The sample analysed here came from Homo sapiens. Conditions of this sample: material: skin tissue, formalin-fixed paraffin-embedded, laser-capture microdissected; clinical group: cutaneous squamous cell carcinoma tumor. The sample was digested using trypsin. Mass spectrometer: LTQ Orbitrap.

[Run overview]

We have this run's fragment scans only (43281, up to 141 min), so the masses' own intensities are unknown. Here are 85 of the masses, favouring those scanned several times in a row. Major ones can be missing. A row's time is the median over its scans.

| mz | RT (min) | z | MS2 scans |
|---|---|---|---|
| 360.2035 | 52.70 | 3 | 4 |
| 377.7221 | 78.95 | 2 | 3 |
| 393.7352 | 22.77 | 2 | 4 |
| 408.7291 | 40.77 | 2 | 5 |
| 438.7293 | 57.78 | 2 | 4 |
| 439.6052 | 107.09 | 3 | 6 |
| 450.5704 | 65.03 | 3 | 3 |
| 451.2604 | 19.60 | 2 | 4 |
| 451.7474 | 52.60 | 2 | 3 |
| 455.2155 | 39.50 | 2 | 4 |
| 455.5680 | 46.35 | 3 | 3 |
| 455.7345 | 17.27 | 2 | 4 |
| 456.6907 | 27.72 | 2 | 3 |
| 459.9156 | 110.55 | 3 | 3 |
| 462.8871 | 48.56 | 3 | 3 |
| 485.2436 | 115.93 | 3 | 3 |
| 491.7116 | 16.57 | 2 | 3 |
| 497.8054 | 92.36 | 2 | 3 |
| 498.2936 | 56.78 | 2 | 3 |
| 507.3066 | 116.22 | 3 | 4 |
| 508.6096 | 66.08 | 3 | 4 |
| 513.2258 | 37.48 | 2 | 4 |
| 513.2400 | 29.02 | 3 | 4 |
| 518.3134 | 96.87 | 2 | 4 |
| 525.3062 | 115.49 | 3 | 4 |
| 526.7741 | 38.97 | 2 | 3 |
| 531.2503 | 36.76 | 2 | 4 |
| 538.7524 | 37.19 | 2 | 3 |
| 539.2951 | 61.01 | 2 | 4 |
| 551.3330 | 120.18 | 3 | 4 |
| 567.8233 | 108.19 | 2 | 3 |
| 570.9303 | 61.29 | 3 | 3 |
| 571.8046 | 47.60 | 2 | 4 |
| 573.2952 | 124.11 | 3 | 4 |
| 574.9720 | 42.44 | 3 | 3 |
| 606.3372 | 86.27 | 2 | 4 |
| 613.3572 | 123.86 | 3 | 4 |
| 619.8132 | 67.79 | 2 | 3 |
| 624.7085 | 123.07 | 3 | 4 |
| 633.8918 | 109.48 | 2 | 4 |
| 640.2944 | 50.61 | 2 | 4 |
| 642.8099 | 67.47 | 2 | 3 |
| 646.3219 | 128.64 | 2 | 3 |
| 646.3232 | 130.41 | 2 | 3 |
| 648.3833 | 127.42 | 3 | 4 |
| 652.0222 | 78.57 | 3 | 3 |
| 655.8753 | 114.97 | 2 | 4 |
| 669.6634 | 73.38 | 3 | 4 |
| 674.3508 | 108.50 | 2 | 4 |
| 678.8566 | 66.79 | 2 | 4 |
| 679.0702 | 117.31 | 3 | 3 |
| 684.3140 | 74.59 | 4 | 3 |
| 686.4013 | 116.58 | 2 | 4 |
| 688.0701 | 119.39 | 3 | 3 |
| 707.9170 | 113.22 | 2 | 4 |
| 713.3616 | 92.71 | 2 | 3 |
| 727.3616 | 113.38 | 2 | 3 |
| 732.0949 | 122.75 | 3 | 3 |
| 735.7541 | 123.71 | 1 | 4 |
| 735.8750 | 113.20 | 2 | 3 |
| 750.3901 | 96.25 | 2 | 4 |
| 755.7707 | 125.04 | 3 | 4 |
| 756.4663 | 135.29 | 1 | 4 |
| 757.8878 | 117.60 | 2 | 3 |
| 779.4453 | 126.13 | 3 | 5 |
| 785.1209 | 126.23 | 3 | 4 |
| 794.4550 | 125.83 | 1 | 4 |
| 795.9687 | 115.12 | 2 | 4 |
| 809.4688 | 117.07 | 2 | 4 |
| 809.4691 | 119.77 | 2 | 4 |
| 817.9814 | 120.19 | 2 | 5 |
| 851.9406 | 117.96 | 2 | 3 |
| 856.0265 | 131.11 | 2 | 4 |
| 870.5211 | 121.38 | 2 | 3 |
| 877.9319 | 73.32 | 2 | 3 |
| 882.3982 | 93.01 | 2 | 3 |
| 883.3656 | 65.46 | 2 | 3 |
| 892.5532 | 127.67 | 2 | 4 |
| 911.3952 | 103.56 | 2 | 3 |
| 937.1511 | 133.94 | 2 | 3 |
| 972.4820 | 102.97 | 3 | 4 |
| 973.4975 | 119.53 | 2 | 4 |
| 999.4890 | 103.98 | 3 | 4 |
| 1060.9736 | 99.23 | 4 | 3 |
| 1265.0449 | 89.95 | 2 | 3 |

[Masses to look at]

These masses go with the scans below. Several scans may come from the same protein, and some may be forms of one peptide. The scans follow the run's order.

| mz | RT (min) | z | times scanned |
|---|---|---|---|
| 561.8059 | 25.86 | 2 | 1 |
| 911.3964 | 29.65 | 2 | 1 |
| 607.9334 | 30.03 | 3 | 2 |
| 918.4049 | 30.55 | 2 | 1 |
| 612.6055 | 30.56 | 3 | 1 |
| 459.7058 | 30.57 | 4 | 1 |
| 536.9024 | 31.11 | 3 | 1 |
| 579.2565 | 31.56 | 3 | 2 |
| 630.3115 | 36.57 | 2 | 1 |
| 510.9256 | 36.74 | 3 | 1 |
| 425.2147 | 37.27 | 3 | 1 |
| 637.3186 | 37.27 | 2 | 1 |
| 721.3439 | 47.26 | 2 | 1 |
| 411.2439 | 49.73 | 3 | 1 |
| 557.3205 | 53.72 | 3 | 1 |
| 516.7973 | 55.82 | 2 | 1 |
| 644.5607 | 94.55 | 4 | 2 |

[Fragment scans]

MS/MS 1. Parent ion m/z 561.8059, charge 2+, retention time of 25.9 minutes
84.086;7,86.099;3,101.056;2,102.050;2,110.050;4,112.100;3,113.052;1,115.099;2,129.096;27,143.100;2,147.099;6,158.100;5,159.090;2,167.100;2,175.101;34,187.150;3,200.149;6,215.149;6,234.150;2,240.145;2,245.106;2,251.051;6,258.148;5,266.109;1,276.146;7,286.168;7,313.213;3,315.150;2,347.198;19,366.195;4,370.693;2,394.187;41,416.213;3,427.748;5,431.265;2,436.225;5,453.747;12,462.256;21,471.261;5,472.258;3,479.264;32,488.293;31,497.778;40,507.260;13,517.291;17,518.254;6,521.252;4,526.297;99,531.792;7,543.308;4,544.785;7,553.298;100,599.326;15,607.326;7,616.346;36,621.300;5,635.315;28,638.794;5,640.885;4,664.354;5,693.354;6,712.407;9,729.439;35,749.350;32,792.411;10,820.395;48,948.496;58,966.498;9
Proposed sequence: no reliable match

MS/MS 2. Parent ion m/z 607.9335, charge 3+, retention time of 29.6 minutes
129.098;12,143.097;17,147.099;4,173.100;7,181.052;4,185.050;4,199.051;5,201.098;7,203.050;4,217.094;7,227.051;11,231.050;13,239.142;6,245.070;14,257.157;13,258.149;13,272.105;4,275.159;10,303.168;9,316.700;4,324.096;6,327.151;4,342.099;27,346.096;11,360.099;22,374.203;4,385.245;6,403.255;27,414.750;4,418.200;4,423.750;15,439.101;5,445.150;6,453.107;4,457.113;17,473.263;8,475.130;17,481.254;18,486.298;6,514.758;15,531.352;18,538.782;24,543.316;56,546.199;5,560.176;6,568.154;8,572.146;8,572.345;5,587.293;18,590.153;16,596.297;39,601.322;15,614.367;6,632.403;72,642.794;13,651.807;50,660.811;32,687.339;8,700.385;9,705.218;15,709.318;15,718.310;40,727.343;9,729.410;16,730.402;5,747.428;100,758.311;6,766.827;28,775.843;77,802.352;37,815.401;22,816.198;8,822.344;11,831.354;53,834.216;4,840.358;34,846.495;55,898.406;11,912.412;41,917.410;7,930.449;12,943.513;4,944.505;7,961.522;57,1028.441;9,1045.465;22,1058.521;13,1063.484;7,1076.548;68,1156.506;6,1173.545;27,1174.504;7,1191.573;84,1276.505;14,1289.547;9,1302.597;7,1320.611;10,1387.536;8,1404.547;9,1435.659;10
Proposed sequence: AAEDDEDDDVDTKKQK
Confidence in the match: confident, 99%
Source protein: Prothymosin alpha (PTMA, P06454)
Peak annotations: 531.352 y4, 632.403 y5 +T, 747.428 y6 +D, 846.495 y7 +V, 423.750 y7(2+), 961.522 y8 +D, 1076.548 y9 +D, 538.782 y9(2+), 1191.573 y10 +D, 1320.611 y11 +E, 660.811 y11(2+), 775.843 y13(2+) +DD, 840.358 y14(2+) +E, 257.157 y2-H2O, 730.402 y6-NH3, 414.750 y7-H2O(2+), 943.513 y8-H2O, 1302.597 y11-H2O, 651.807 y11-H2O(2+), 709.318 y12-H2O(2+), 766.827 y13-H2O(2+), 831.354 y14-H2O(2+), 360.099 int. EDD, 445.150 int. DDDV, 473.263 int. DTKK, 486.298 int. TKKQ

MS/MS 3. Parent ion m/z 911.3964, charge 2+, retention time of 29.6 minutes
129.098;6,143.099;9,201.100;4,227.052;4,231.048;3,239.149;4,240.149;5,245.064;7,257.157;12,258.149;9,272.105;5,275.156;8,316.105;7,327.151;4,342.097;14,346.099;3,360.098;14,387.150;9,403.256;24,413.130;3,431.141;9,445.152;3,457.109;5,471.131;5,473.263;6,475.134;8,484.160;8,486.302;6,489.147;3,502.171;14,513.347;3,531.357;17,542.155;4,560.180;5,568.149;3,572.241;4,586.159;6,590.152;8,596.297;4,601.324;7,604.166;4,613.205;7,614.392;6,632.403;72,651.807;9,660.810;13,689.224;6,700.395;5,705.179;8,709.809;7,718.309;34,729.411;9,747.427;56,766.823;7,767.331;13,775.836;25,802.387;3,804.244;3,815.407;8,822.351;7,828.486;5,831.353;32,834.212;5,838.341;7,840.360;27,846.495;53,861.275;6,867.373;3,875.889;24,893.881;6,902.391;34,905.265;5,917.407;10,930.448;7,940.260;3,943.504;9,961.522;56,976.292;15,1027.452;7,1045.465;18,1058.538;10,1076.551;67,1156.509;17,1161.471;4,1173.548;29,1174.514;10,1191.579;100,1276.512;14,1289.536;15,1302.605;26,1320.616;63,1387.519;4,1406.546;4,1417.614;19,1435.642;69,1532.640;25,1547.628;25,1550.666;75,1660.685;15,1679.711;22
Same neutral mass as scan 2, at another charge and at about the same time. Shared peaks include that scan's y7, y8, y9, y10, y11, y11(2+), y13(2+) and y14(2+).
Proposed sequence: AAEDDEDDDVDTKKQK
Confidence in the match: confident, 99%
Source protein: Prothymosin alpha (PTMA, P06454)
Peak annotations: 531.357 y4, 632.403 y5 +T, 747.427 y6 +D, 846.495 y7 +V, 961.522 y8 +D, 1076.551 y9 +D, 1191.579 y10 +D, 596.297 y10(2+), 1320.616 y11 +E, 660.810 y11(2+), 1435.642 y12 +D, 1550.666 y13 +D, 775.836 y13(2+), 1679.711 y14 +E, 840.360 y14(2+), 875.889 y15(2+) +A, 387.150 b4, 502.171 b5 +D, 861.275 b8 +EDD, 976.292 b9 +D, 1547.628 b14, 838.341 b15(2+) +Q, 257.157 y2-H2O, 513.347 y4-H2O, 614.392 y5-H2O, 729.411 y6-H2O, 828.486 y7-H2O, 943.504 y8-H2O, 1058.538 y9-H2O, 1173.548 y10-H2O, 1302.605 y11-H2O, 651.807 y11-H2O(2+), 1417.614 y12-H2O, 709.809 y12-NH3(2+), 1532.640 y13-H2O, 766.823 y13-H2O(2+), 767.331 y13-NH3(2+), 831.353 y14-H2O(2+), 867.373 y15-NH3(2+), 484.160 b5-H2O, 613.205 b6-H2O, 902.391 precursor-H2O(2+), 360.098 int. EDD, 445.152 int. DDDV, 486.302 int. TKKQ

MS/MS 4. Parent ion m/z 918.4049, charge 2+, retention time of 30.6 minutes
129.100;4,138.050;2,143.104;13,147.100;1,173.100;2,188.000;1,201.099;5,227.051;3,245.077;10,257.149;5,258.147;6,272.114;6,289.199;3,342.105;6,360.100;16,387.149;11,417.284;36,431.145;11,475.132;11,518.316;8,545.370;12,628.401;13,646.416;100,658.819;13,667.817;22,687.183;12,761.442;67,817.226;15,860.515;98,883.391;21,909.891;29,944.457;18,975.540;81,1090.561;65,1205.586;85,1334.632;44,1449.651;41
Compared with scan 2, this peptide measures about 14.02 Da heavier. Moved by the same mass: scan 2's y4 to 545.370, y5 to 646.416, y6 to 761.442, y7 to 860.515, y8 to 975.540.
Proposed sequence: AAEDDEDDDVDTKK[Methyl]QK
Confidence in the match: tentative, 55%
Other contenders: AAEDDEDDDVDTK[Methyl]KQK (doubtful, 30%)
Too few site-determining ions to place the modification firmly.
Source protein: Prothymosin alpha (PTMA, P06454)
Peak annotations (first sequence): 545.370 y4, 646.416 y5 +T, 761.442 y6 +D, 860.515 y7 +V, 975.540 y8 +D, 1090.561 y9 +D, 1205.586 y10 +D, 1334.632 y11 +E, 667.817 y11(2+), 1449.651 y12 +D, 387.149 b4, 129.100 y1-H2O, 628.401 y5-H2O, 658.819 y11-H2O(2+), 909.891 precursor-NH3(2+), 360.100 int. EDD

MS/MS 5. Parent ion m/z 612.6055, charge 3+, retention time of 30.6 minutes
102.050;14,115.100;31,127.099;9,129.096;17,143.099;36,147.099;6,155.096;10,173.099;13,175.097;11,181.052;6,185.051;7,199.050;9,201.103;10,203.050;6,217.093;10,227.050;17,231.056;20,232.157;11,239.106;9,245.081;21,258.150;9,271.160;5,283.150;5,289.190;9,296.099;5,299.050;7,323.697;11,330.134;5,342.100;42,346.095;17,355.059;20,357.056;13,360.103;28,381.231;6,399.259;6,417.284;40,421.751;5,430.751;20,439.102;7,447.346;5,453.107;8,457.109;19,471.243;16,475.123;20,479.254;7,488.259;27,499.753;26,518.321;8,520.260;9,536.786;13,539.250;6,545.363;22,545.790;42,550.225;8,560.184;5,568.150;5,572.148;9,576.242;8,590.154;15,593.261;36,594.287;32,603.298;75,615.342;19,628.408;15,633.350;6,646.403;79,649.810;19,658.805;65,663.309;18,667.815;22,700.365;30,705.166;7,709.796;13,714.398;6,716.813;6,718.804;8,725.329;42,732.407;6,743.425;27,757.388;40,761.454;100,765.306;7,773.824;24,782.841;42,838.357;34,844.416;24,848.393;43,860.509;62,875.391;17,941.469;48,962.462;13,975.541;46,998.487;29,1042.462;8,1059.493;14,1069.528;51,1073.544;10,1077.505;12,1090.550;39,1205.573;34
Relative to scan 2, the neutral mass is about 14.02 Da heavier. Shifted by that mass: scan 2's y4 to 545.363, y6 to 761.454, y7 to 860.509, y8 to 975.541, y9 to 1090.550.
Proposed sequence: AAEDDEDDDVDTKK[Methyl]QK
Confidence in the match: tentative, 60%
Other contenders: AAEDDEDDDVDTKKQK[Methyl] (doubtful, 20%); AAEDDEDDDVDTK[Methyl]KQK (doubtful, 5%)
Too few site-determining ions to place the modification firmly.
Source protein: Prothymosin alpha (PTMA, P06454)
Peak annotations (first sequence): 417.284 y3 +K[Methyl]QK, 545.363 y4 +K, 761.454 y6 +DT, 381.231 y6(2+), 860.509 y7 +V, 975.541 y8 +D, 1090.550 y9 +D, 545.790 y9(2+), 1205.573 y10 +D, 603.298 y10(2+), 667.815 y11(2+) +E, 725.329 y12(2+) +D, 782.841 y13(2+) +D, 258.150 y2-NH3, 628.408 y5-H2O, 743.425 y6-H2O, 421.751 y7-H2O(2+), 1073.544 y9-NH3, 536.786 y9-H2O(2+), 594.287 y10-H2O(2+), 658.805 y11-H2O(2+), 716.813 y12-NH3(2+), 838.357 y14-H2O(2+), 360.103 int. EDD, 475.123 int. DDED

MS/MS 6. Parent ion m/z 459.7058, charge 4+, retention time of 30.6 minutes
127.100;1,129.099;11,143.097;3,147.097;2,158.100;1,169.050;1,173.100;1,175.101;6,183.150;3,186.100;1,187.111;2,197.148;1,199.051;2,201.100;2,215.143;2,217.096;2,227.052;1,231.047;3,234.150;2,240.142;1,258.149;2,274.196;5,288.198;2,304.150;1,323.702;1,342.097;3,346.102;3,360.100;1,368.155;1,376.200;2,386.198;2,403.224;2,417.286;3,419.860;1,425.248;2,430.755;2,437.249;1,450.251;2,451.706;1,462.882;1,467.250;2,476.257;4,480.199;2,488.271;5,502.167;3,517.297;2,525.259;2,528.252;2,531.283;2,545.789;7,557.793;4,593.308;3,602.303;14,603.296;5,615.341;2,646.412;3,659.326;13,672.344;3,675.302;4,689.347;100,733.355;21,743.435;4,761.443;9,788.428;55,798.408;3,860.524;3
Proposed sequence: AAEDDEDDDVDTKK[Methyl]QK
Confidence in the match: doubtful, 20%
Other contenders: AAEDDEDDDVDTK[Methyl]KQK (doubtful, 20%)
Too few site-determining ions to place the modification firmly.
Source protein: Prothymosin alpha (PTMA, P06454), if the peptide is right
Peak annotations (first sequence): 417.286 y3 +K[Methyl]QK, 646.412 y5 +TK, 761.443 y6 +D, 860.524 y7 +V, 430.755 y7(2+), 488.271 y8(2+) +D, 545.789 y9(2+) +D, 603.296 y10(2+) +D, 502.167 b5, 258.149 y2-NH3, 743.435 y6-H2O

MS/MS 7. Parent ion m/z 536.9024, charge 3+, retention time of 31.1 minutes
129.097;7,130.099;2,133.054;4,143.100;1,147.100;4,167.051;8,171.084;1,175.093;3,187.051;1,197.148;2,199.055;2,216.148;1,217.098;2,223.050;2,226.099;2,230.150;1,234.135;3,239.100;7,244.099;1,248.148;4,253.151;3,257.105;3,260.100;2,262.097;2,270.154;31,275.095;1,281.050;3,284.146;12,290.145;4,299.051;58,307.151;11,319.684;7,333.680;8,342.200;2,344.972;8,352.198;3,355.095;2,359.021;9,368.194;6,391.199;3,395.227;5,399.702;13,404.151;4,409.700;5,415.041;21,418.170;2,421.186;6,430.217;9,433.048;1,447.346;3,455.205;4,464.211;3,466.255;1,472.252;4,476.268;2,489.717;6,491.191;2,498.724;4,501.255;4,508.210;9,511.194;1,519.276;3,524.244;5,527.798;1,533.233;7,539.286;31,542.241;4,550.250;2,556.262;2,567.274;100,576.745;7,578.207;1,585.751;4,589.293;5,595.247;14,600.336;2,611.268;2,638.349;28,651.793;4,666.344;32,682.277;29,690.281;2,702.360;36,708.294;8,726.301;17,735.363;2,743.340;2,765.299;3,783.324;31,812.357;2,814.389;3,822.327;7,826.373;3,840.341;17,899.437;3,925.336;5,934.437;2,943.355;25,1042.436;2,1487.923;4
Proposed sequence: LRC[Carbamidomethyl]HVC[Carbamidomethyl]TSSSNC[Carbamidomethyl]K
Confidence in the match: confident, 99%
Source protein: Lymphocyte antigen 6D (LY6D, Q14210)
Peak annotations: 421.186 y3 +NC[Carbamidomethyl]K, 508.210 y4 +S, 595.247 y5 +S, 682.277 y6 +S, 783.324 y7 +T, 943.355 y8 +C[Carbamidomethyl], 1042.436 y9 +V, 430.217 b3 +LRC[Carbamidomethyl], 567.274 b4 +H, 284.146 b4(2+), 666.344 b5 +V, 333.680 b5(2+), 826.373 b6 +C[Carbamidomethyl], 464.211 b7(2+) +T, 651.793 b11(2+), 404.151 y3-NH3, 491.191 y4-NH3, 765.299 y7-H2O, 925.336 y8-H2O, 550.250 b4-NH3, 455.205 b7-H2O(2+), 498.724 b8-H2O(2+), 542.241 b9-H2O(2+), 585.751 b10-H2O(2+), 539.286 a4, 638.349 a5

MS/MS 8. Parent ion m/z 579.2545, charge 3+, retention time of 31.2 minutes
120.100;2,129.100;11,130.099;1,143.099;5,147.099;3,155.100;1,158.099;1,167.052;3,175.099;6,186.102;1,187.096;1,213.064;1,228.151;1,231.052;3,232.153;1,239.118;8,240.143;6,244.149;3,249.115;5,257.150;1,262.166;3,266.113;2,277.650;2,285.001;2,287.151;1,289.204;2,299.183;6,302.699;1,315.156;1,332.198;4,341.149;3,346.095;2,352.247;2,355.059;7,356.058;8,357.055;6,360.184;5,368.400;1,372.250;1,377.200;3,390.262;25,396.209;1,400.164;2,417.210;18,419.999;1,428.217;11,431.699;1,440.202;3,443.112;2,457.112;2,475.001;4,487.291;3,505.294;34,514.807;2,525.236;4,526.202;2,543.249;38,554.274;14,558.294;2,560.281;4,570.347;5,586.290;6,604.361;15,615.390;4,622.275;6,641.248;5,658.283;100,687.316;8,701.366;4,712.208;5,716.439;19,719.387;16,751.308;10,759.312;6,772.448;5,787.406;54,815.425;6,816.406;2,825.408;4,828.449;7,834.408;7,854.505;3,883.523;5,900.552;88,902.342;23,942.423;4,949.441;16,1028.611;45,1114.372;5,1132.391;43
Proposed sequence: unassigned

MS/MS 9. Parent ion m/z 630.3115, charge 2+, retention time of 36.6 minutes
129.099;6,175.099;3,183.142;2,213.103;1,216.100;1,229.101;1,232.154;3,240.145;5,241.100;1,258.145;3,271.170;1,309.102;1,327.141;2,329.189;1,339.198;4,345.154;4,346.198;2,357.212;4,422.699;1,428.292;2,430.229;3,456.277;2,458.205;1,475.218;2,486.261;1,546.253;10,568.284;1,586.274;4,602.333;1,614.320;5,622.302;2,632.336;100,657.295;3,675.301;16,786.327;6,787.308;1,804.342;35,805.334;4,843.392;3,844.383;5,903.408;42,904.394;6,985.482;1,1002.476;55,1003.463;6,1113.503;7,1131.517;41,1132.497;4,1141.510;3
Proposed sequence: KEVVEEAENGR
Confidence in the match: confident, 99%
Source protein: Prothymosin alpha (PTMA, P06454)
Peak annotations: 475.218 y4, 546.253 y5 +A, 675.301 y6 +E, 804.342 y7 +E, 903.408 y8 +V, 1002.476 y9 +V, 1131.517 y10 +E, 258.145 b2 +KE, 357.212 b3 +V, 456.277 b4 +V, 657.295 y6-H2O, 786.327 y7-H2O, 787.308 y7-NH3, 1113.503 y10-H2O, 339.198 b3-H2O

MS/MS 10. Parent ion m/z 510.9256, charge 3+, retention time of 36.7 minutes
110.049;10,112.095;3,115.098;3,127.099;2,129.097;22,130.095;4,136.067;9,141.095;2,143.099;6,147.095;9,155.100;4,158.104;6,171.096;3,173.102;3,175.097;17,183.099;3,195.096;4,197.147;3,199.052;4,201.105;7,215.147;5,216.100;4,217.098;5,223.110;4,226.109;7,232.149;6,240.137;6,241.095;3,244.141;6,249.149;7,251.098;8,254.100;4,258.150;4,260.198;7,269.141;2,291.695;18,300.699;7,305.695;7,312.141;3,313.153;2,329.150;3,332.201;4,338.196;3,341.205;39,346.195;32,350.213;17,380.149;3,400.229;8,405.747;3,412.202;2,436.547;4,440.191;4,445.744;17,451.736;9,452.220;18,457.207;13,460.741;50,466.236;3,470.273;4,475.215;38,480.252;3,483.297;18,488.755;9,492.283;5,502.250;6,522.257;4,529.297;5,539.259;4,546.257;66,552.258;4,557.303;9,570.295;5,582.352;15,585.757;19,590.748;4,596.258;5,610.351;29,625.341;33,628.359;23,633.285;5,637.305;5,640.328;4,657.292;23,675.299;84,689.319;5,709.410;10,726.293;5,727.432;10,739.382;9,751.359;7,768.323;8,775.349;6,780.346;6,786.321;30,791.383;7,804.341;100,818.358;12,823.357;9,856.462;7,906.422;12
Compared with scan 9, the neutral mass is about 271.15 Da heavier. Recurring here: scan 9's y4, y5, y6 and y7. Moved by the same mass: that scan's b2 to 529.297 (b4 here), b3 to 628.359 (b5 here), b4 to 727.432 (b6 here).
Proposed sequence: EKK[Methyl]EVVEEAENGR
Confidence in the match: tentative, 60%
Other contenders: EK[Methyl]KEVVEEAENGR (doubtful, 20%); EKKE[Methyl]VVEEAENGR (doubtful, 5%)
Too few site-determining ions to place the modification firmly.
Source protein: Prothymosin alpha (PTMA, P06454)
Peak annotations (first sequence): 475.215 y4, 546.257 y5 +A, 675.299 y6 +E, 804.341 y7 +E, 452.220 y8(2+) +V, 637.305 y11(2+) +K[Methyl]EV, 258.150 b2 +EK, 529.297 b4 +K[Methyl]E, 628.359 b5 +V, 727.432 b6 +V, 856.462 b7 +E, 457.207 y4-H2O, 657.292 y6-H2O, 329.150 y6-H2O(2+), 786.321 y7-H2O, 240.137 b2-H2O, 610.351 b5-H2O, 709.410 b6-H2O

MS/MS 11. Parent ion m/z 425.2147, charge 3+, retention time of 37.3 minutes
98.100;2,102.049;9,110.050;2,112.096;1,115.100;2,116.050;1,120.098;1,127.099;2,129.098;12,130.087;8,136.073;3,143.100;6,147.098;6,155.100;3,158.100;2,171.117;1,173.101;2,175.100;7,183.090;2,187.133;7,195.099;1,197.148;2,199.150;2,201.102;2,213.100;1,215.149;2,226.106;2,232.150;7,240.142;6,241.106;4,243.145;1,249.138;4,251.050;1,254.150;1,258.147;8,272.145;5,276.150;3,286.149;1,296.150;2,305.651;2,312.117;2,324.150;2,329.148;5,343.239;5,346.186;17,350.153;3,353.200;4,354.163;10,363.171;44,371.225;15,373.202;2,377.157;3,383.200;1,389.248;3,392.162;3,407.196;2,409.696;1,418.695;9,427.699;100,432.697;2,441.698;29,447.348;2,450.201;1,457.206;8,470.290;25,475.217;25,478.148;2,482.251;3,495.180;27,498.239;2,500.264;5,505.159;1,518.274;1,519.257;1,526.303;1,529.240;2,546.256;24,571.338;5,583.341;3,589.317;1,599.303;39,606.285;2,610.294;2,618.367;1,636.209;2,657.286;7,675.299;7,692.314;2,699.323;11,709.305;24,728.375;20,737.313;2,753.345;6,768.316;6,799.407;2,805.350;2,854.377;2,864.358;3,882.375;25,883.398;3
Proposed sequence: KE[Methyl]VVEEAENGR
Confidence in the match: tentative, 50%
Other contenders: K[Methyl]EVVEEAENGR (doubtful, 25%)
Too few site-determining ions to place the modification firmly.
Source protein: Prothymosin alpha (PTMA, P06454), if the peptide is right
Peak annotations (first sequence): 346.186 y3 +NGR, 475.217 y4 +E, 546.256 y5 +A, 675.299 y6 +E, 371.225 b3 +KE[Methyl]V, 470.290 b4 +V, 728.375 b6 +EE, 799.407 b7 +A, 457.206 y4-H2O, 529.240 y5-NH3, 657.286 y6-H2O, 329.148 y6-H2O(2+), 254.150 b2-H2O

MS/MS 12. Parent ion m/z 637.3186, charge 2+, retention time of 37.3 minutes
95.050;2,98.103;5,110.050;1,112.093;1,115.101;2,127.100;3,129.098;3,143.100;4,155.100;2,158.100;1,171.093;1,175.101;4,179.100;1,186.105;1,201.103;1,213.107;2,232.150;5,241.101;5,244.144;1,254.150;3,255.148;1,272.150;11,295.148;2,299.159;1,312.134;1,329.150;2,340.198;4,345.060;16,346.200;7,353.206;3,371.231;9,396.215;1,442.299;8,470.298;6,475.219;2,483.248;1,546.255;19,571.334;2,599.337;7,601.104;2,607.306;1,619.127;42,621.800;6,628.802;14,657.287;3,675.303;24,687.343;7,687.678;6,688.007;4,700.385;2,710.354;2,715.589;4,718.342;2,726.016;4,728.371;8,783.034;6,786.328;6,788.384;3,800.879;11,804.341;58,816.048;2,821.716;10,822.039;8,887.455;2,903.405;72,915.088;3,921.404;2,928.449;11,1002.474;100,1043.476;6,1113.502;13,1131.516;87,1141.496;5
Against scan 9, the neutral mass is about 14.01 Da heavier. Shared peaks include that scan's y4, y5, y6, y7, y8, y9 and y10. Shifted by that mass: that scan's b3 to 371.231, b4 to 470.298.
Proposed sequence: K[Methyl]EVVEEAENGR
Confidence in the match: fairly confident, 90%
Source protein: Prothymosin alpha (PTMA, P06454)
Peak annotations: 475.219 y4, 546.255 y5 +A, 675.303 y6 +E, 804.341 y7 +E, 903.405 y8 +V, 1002.474 y9 +V, 1131.516 y10 +E, 371.231 b3 +K[Methyl]EV, 470.298 b4 +V, 599.337 b5 +E, 728.371 b6 +E, 928.449 b8 +AE, 657.287 y6-H2O, 329.150 y6-H2O(2+), 786.328 y7-H2O, 1113.502 y10-H2O, 254.150 b2-H2O, 710.354 b6-H2O, 442.299 a4, 700.385 a6, 628.802 precursor-NH3(2+)

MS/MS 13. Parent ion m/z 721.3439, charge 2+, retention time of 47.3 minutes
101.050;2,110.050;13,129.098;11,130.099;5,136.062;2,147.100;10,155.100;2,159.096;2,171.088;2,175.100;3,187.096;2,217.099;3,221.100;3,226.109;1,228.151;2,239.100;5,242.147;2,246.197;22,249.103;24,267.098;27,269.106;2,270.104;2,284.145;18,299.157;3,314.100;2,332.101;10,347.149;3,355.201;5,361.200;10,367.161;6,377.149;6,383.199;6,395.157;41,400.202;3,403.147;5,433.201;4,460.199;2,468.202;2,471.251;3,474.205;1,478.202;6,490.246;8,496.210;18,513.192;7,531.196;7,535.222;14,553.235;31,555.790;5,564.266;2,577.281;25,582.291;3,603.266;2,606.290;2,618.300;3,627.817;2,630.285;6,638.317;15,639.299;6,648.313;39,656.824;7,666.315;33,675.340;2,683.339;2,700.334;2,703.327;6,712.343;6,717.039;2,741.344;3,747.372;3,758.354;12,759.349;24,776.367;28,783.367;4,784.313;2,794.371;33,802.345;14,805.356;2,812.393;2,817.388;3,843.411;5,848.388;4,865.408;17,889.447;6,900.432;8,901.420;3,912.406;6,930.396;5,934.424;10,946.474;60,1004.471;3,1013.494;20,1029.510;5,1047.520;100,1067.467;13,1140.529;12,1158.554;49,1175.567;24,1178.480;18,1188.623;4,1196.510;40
Proposed sequence: [Acetyl]-SHQTGIQASEDVK
Confidence in the match: confident, 99%
Source protein: Twinfilin-1 (TWF1, Q12792)
Peak annotations: 361.200 y3 +DVK, 490.246 y4 +E, 577.281 y5 +S, 648.313 y6 +A, 776.367 y7 +Q, 889.447 y8 +I, 946.474 y9 +G, 1047.520 y10 +T, 1175.567 y11 +Q, 656.824 y12(2+) +H, 496.210 b4, 553.235 b5 +G, 666.315 b6 +I, 794.371 b7 +Q, 865.408 b8 +A, 433.201 b8(2+), 1196.510 b11 +SED, 758.354 y7-H2O, 759.349 y7-NH3, 1029.510 y10-H2O, 1158.554 y11-NH3, 377.149 b3-H2O, 478.202 b4-H2O, 535.222 b5-H2O, 848.388 b8-NH3, 934.424 b9-H2O, 468.202 b9-NH3(2+), 1178.480 b11-H2O, 638.317 a6, 712.343 precursor-H2O(2+), 242.147 int. IQ

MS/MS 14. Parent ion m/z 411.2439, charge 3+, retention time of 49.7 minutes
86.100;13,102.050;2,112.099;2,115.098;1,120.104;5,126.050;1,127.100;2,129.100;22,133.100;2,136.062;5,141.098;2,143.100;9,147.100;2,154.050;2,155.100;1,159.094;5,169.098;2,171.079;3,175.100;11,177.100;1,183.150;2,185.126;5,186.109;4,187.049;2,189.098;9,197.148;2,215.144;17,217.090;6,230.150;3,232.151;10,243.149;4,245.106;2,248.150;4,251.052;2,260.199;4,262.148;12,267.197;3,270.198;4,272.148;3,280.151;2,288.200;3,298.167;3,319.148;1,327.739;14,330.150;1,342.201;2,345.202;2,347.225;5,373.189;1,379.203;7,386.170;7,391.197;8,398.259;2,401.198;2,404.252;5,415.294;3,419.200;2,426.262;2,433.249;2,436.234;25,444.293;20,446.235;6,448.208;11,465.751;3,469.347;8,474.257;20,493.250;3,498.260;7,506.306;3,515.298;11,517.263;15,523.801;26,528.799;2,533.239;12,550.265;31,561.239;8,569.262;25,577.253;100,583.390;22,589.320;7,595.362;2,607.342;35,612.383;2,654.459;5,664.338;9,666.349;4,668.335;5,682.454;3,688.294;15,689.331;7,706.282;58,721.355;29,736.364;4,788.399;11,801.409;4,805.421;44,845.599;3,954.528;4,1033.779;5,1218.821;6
Proposed sequence: GKVK[Methyl]VGVNGFGR
Confidence in the match: fairly confident, 85%
Source protein: Glyceraldehyde-3-phosphate dehydrogenase (GAPDH, P04406)
Peak annotations: 379.203 y3 +FGR, 436.234 y4 +G, 550.265 y5 +N, 805.421 y8 +VGV, 523.801 y10(2+) +VK[Methyl], 143.100 b3(2+) +GKV, 583.390 b6 +K[Methyl]VG, 682.454 b7 +V, 419.200 y4-NH3, 533.239 y5-NH3, 689.331 y7-NH3, 788.399 y8-NH3, 465.751 y9-NH3(2+), 515.298 y10-NH3(2+), 169.098 b2-NH3, 654.459 a7, 469.347 int. KVK[Methyl]V

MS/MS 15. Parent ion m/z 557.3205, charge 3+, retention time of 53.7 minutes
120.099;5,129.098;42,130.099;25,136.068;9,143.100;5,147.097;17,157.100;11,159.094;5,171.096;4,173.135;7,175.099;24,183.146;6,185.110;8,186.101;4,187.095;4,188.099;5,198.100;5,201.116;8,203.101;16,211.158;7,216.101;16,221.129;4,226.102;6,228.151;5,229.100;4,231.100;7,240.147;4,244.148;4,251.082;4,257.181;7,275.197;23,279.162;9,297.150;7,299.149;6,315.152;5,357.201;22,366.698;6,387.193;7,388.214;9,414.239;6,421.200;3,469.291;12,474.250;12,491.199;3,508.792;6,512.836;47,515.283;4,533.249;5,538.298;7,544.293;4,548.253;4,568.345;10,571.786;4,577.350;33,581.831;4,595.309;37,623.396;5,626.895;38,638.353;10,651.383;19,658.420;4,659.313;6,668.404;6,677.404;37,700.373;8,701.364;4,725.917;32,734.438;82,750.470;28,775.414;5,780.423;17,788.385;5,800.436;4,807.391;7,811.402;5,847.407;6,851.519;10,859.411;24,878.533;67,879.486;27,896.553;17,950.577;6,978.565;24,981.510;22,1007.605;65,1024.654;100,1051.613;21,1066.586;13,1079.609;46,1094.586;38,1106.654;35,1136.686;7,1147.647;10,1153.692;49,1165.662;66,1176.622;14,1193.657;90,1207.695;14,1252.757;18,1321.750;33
Proposed sequence: TTNTVEPLRGNLVKK
Confidence in the match: fairly confident, 90%
Source protein: Lymphocyte antigen 6D (LY6D, Q14210)
Peak annotations: 658.420 y6, 1024.654 y9 +PLR, 512.836 y9(2+), 1153.692 y10 +E, 577.350 y10(2+), 1252.757 y11 +V, 626.895 y11(2+), 677.404 y12(2+) +T, 734.438 y13(2+) +N, 203.101 b2 +TT, 1136.686 y10-NH3, 568.345 y10-H2O(2+), 668.404 y12-H2O(2+), 725.917 y13-NH3(2+)

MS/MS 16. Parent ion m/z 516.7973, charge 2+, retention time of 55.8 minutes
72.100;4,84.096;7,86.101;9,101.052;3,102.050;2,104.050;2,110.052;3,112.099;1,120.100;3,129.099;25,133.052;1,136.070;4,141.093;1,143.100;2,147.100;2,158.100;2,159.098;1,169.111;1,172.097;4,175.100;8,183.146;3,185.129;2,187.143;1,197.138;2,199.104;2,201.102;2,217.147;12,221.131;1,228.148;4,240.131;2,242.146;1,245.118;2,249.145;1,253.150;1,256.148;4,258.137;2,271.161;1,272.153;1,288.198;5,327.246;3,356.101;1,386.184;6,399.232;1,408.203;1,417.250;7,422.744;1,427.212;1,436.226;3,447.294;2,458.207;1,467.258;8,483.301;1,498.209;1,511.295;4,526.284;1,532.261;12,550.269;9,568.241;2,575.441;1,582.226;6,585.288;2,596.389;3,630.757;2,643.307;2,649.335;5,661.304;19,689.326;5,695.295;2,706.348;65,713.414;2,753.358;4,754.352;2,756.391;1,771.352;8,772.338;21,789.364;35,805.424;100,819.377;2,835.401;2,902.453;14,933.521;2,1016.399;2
Against scan 14, this peptide measures about 199.13 Da lighter. Recurring here: that scan's y4, y5 and y8.
Proposed sequence: VKVGVNGFGR
Confidence in the match: confident, 98%
Source protein: Glyceraldehyde-3-phosphate dehydrogenase (GAPDH, P04406)
Peak annotations: 436.226 y4, 550.269 y5 +N, 649.335 y6 +V, 805.424 y8 +VG, 933.521 y9 +K, 467.258 y9(2+), 689.326 y7-NH3

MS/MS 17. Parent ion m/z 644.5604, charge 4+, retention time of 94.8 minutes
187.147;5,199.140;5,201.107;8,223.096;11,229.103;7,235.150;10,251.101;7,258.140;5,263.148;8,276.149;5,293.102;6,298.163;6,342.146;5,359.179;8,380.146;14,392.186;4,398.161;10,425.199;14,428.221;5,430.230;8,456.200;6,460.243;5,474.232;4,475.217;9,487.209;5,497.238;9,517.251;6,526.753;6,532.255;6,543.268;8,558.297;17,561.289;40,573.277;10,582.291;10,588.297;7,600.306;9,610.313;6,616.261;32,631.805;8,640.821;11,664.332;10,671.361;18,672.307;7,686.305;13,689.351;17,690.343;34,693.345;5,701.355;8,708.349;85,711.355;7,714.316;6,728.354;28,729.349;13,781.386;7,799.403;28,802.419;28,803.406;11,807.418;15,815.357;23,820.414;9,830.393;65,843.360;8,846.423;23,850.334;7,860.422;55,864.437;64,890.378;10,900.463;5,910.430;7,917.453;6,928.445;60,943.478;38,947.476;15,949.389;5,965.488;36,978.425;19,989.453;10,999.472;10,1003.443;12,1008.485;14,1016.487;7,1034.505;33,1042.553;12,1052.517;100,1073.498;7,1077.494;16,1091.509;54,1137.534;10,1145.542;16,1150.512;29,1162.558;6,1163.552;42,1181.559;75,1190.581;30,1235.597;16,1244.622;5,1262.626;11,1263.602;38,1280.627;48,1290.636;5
Proposed sequence: IKWGDAGAEYVVESTGVFTTM[Carbamidomethyl]EK
Confidence in the match: doubtful, 20%
Other contenders: IKWGDAGAEYVVE[Carbamidomethyl]STGVFTTMEK (doubtful, 15%)
Too few site-determining ions to place the modification firmly.
Source protein: Glyceraldehyde-3-phosphate dehydrogenase (GAPDH, P04406), if the peptide is right
Peak annotations (first sequence): 276.149 y2 +EK, 693.345 y12(2+), 600.306 b5, 728.354 b7 +AG, 799.403 b8 +A, 928.445 b9 +E, 1091.509 b10 +Y, 1190.581 b11 +V, 258.140 y2-H2O, 1052.517 y9-H2O, 526.753 y9-H2O(2+), 582.291 b5-H2O, 711.355 b7-NH3, 781.386 b8-H2O, 910.430 b9-H2O, 1073.498 b10-H2O

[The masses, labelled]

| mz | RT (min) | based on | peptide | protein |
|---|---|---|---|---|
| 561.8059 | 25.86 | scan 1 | unknown | - |
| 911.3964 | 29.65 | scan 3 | AAEDDEDDDVDTKKQK | PTMA |
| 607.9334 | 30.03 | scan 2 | AAEDDEDDDVDTKKQK | PTMA |
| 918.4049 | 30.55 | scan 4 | AAEDDEDDDVDTKK[Methyl]QK (site uncertain) | PTMA |
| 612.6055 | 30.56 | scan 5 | AAEDDEDDDVDTKK[Methyl]QK (site uncertain) | PTMA |
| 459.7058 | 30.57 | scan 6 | AAEDDEDDDVDTKK[Methyl]QK (only a guess) | PTMA, if the peptide is right |
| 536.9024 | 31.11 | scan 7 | LRC[Carbamidomethyl]HVC[Carbamidomethyl]TSSSNC[Carbamidomethyl]K | LY6D |
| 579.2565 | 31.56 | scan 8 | unknown | - |
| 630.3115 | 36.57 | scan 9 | KEVVEEAENGR | PTMA |
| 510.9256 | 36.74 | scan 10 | EKK[Methyl]EVVEEAENGR (site uncertain) | PTMA |
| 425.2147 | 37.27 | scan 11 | KE[Methyl]VVEEAENGR (only a guess) | PTMA, if the peptide is right |
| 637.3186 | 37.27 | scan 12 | K[Methyl]EVVEEAENGR | PTMA |
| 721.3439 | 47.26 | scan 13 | [Acetyl]-SHQTGIQASEDVK | TWF1 |
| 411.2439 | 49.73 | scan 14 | GKVK[Methyl]VGVNGFGR | GAPDH |
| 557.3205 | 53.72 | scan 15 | TTNTVEPLRGNLVKK | LY6D |
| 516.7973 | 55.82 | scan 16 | VKVGVNGFGR | GAPDH |
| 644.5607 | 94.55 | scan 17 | IKWGDAGAEYVVESTGVFTTM[Carbamidomethyl]EK (only a guess) | GAPDH, if the peptide is right |

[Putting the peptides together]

- Scans 2, 3, 4, 5, 9, 10 and 12: 3 peptides of Prothymosin alpha (PTMA, P06454). These scans cover residues 19-31 and 91-106 of its 111 residues. Scans 6 and 11 may belong here too.
- Scans 7 and 15: 2 peptides of Lymphocyte antigen 6D (LY6D, Q14210). These scans cover residues 21-33 and 47-61 of its 128 residues.
- Scans 14 and 16: 2 peptides of Glyceraldehyde-3-phosphate dehydrogenase (GAPDH, P04406). These scans cover residues 2-13 of its 335 residues. Scan 17 may belong here too.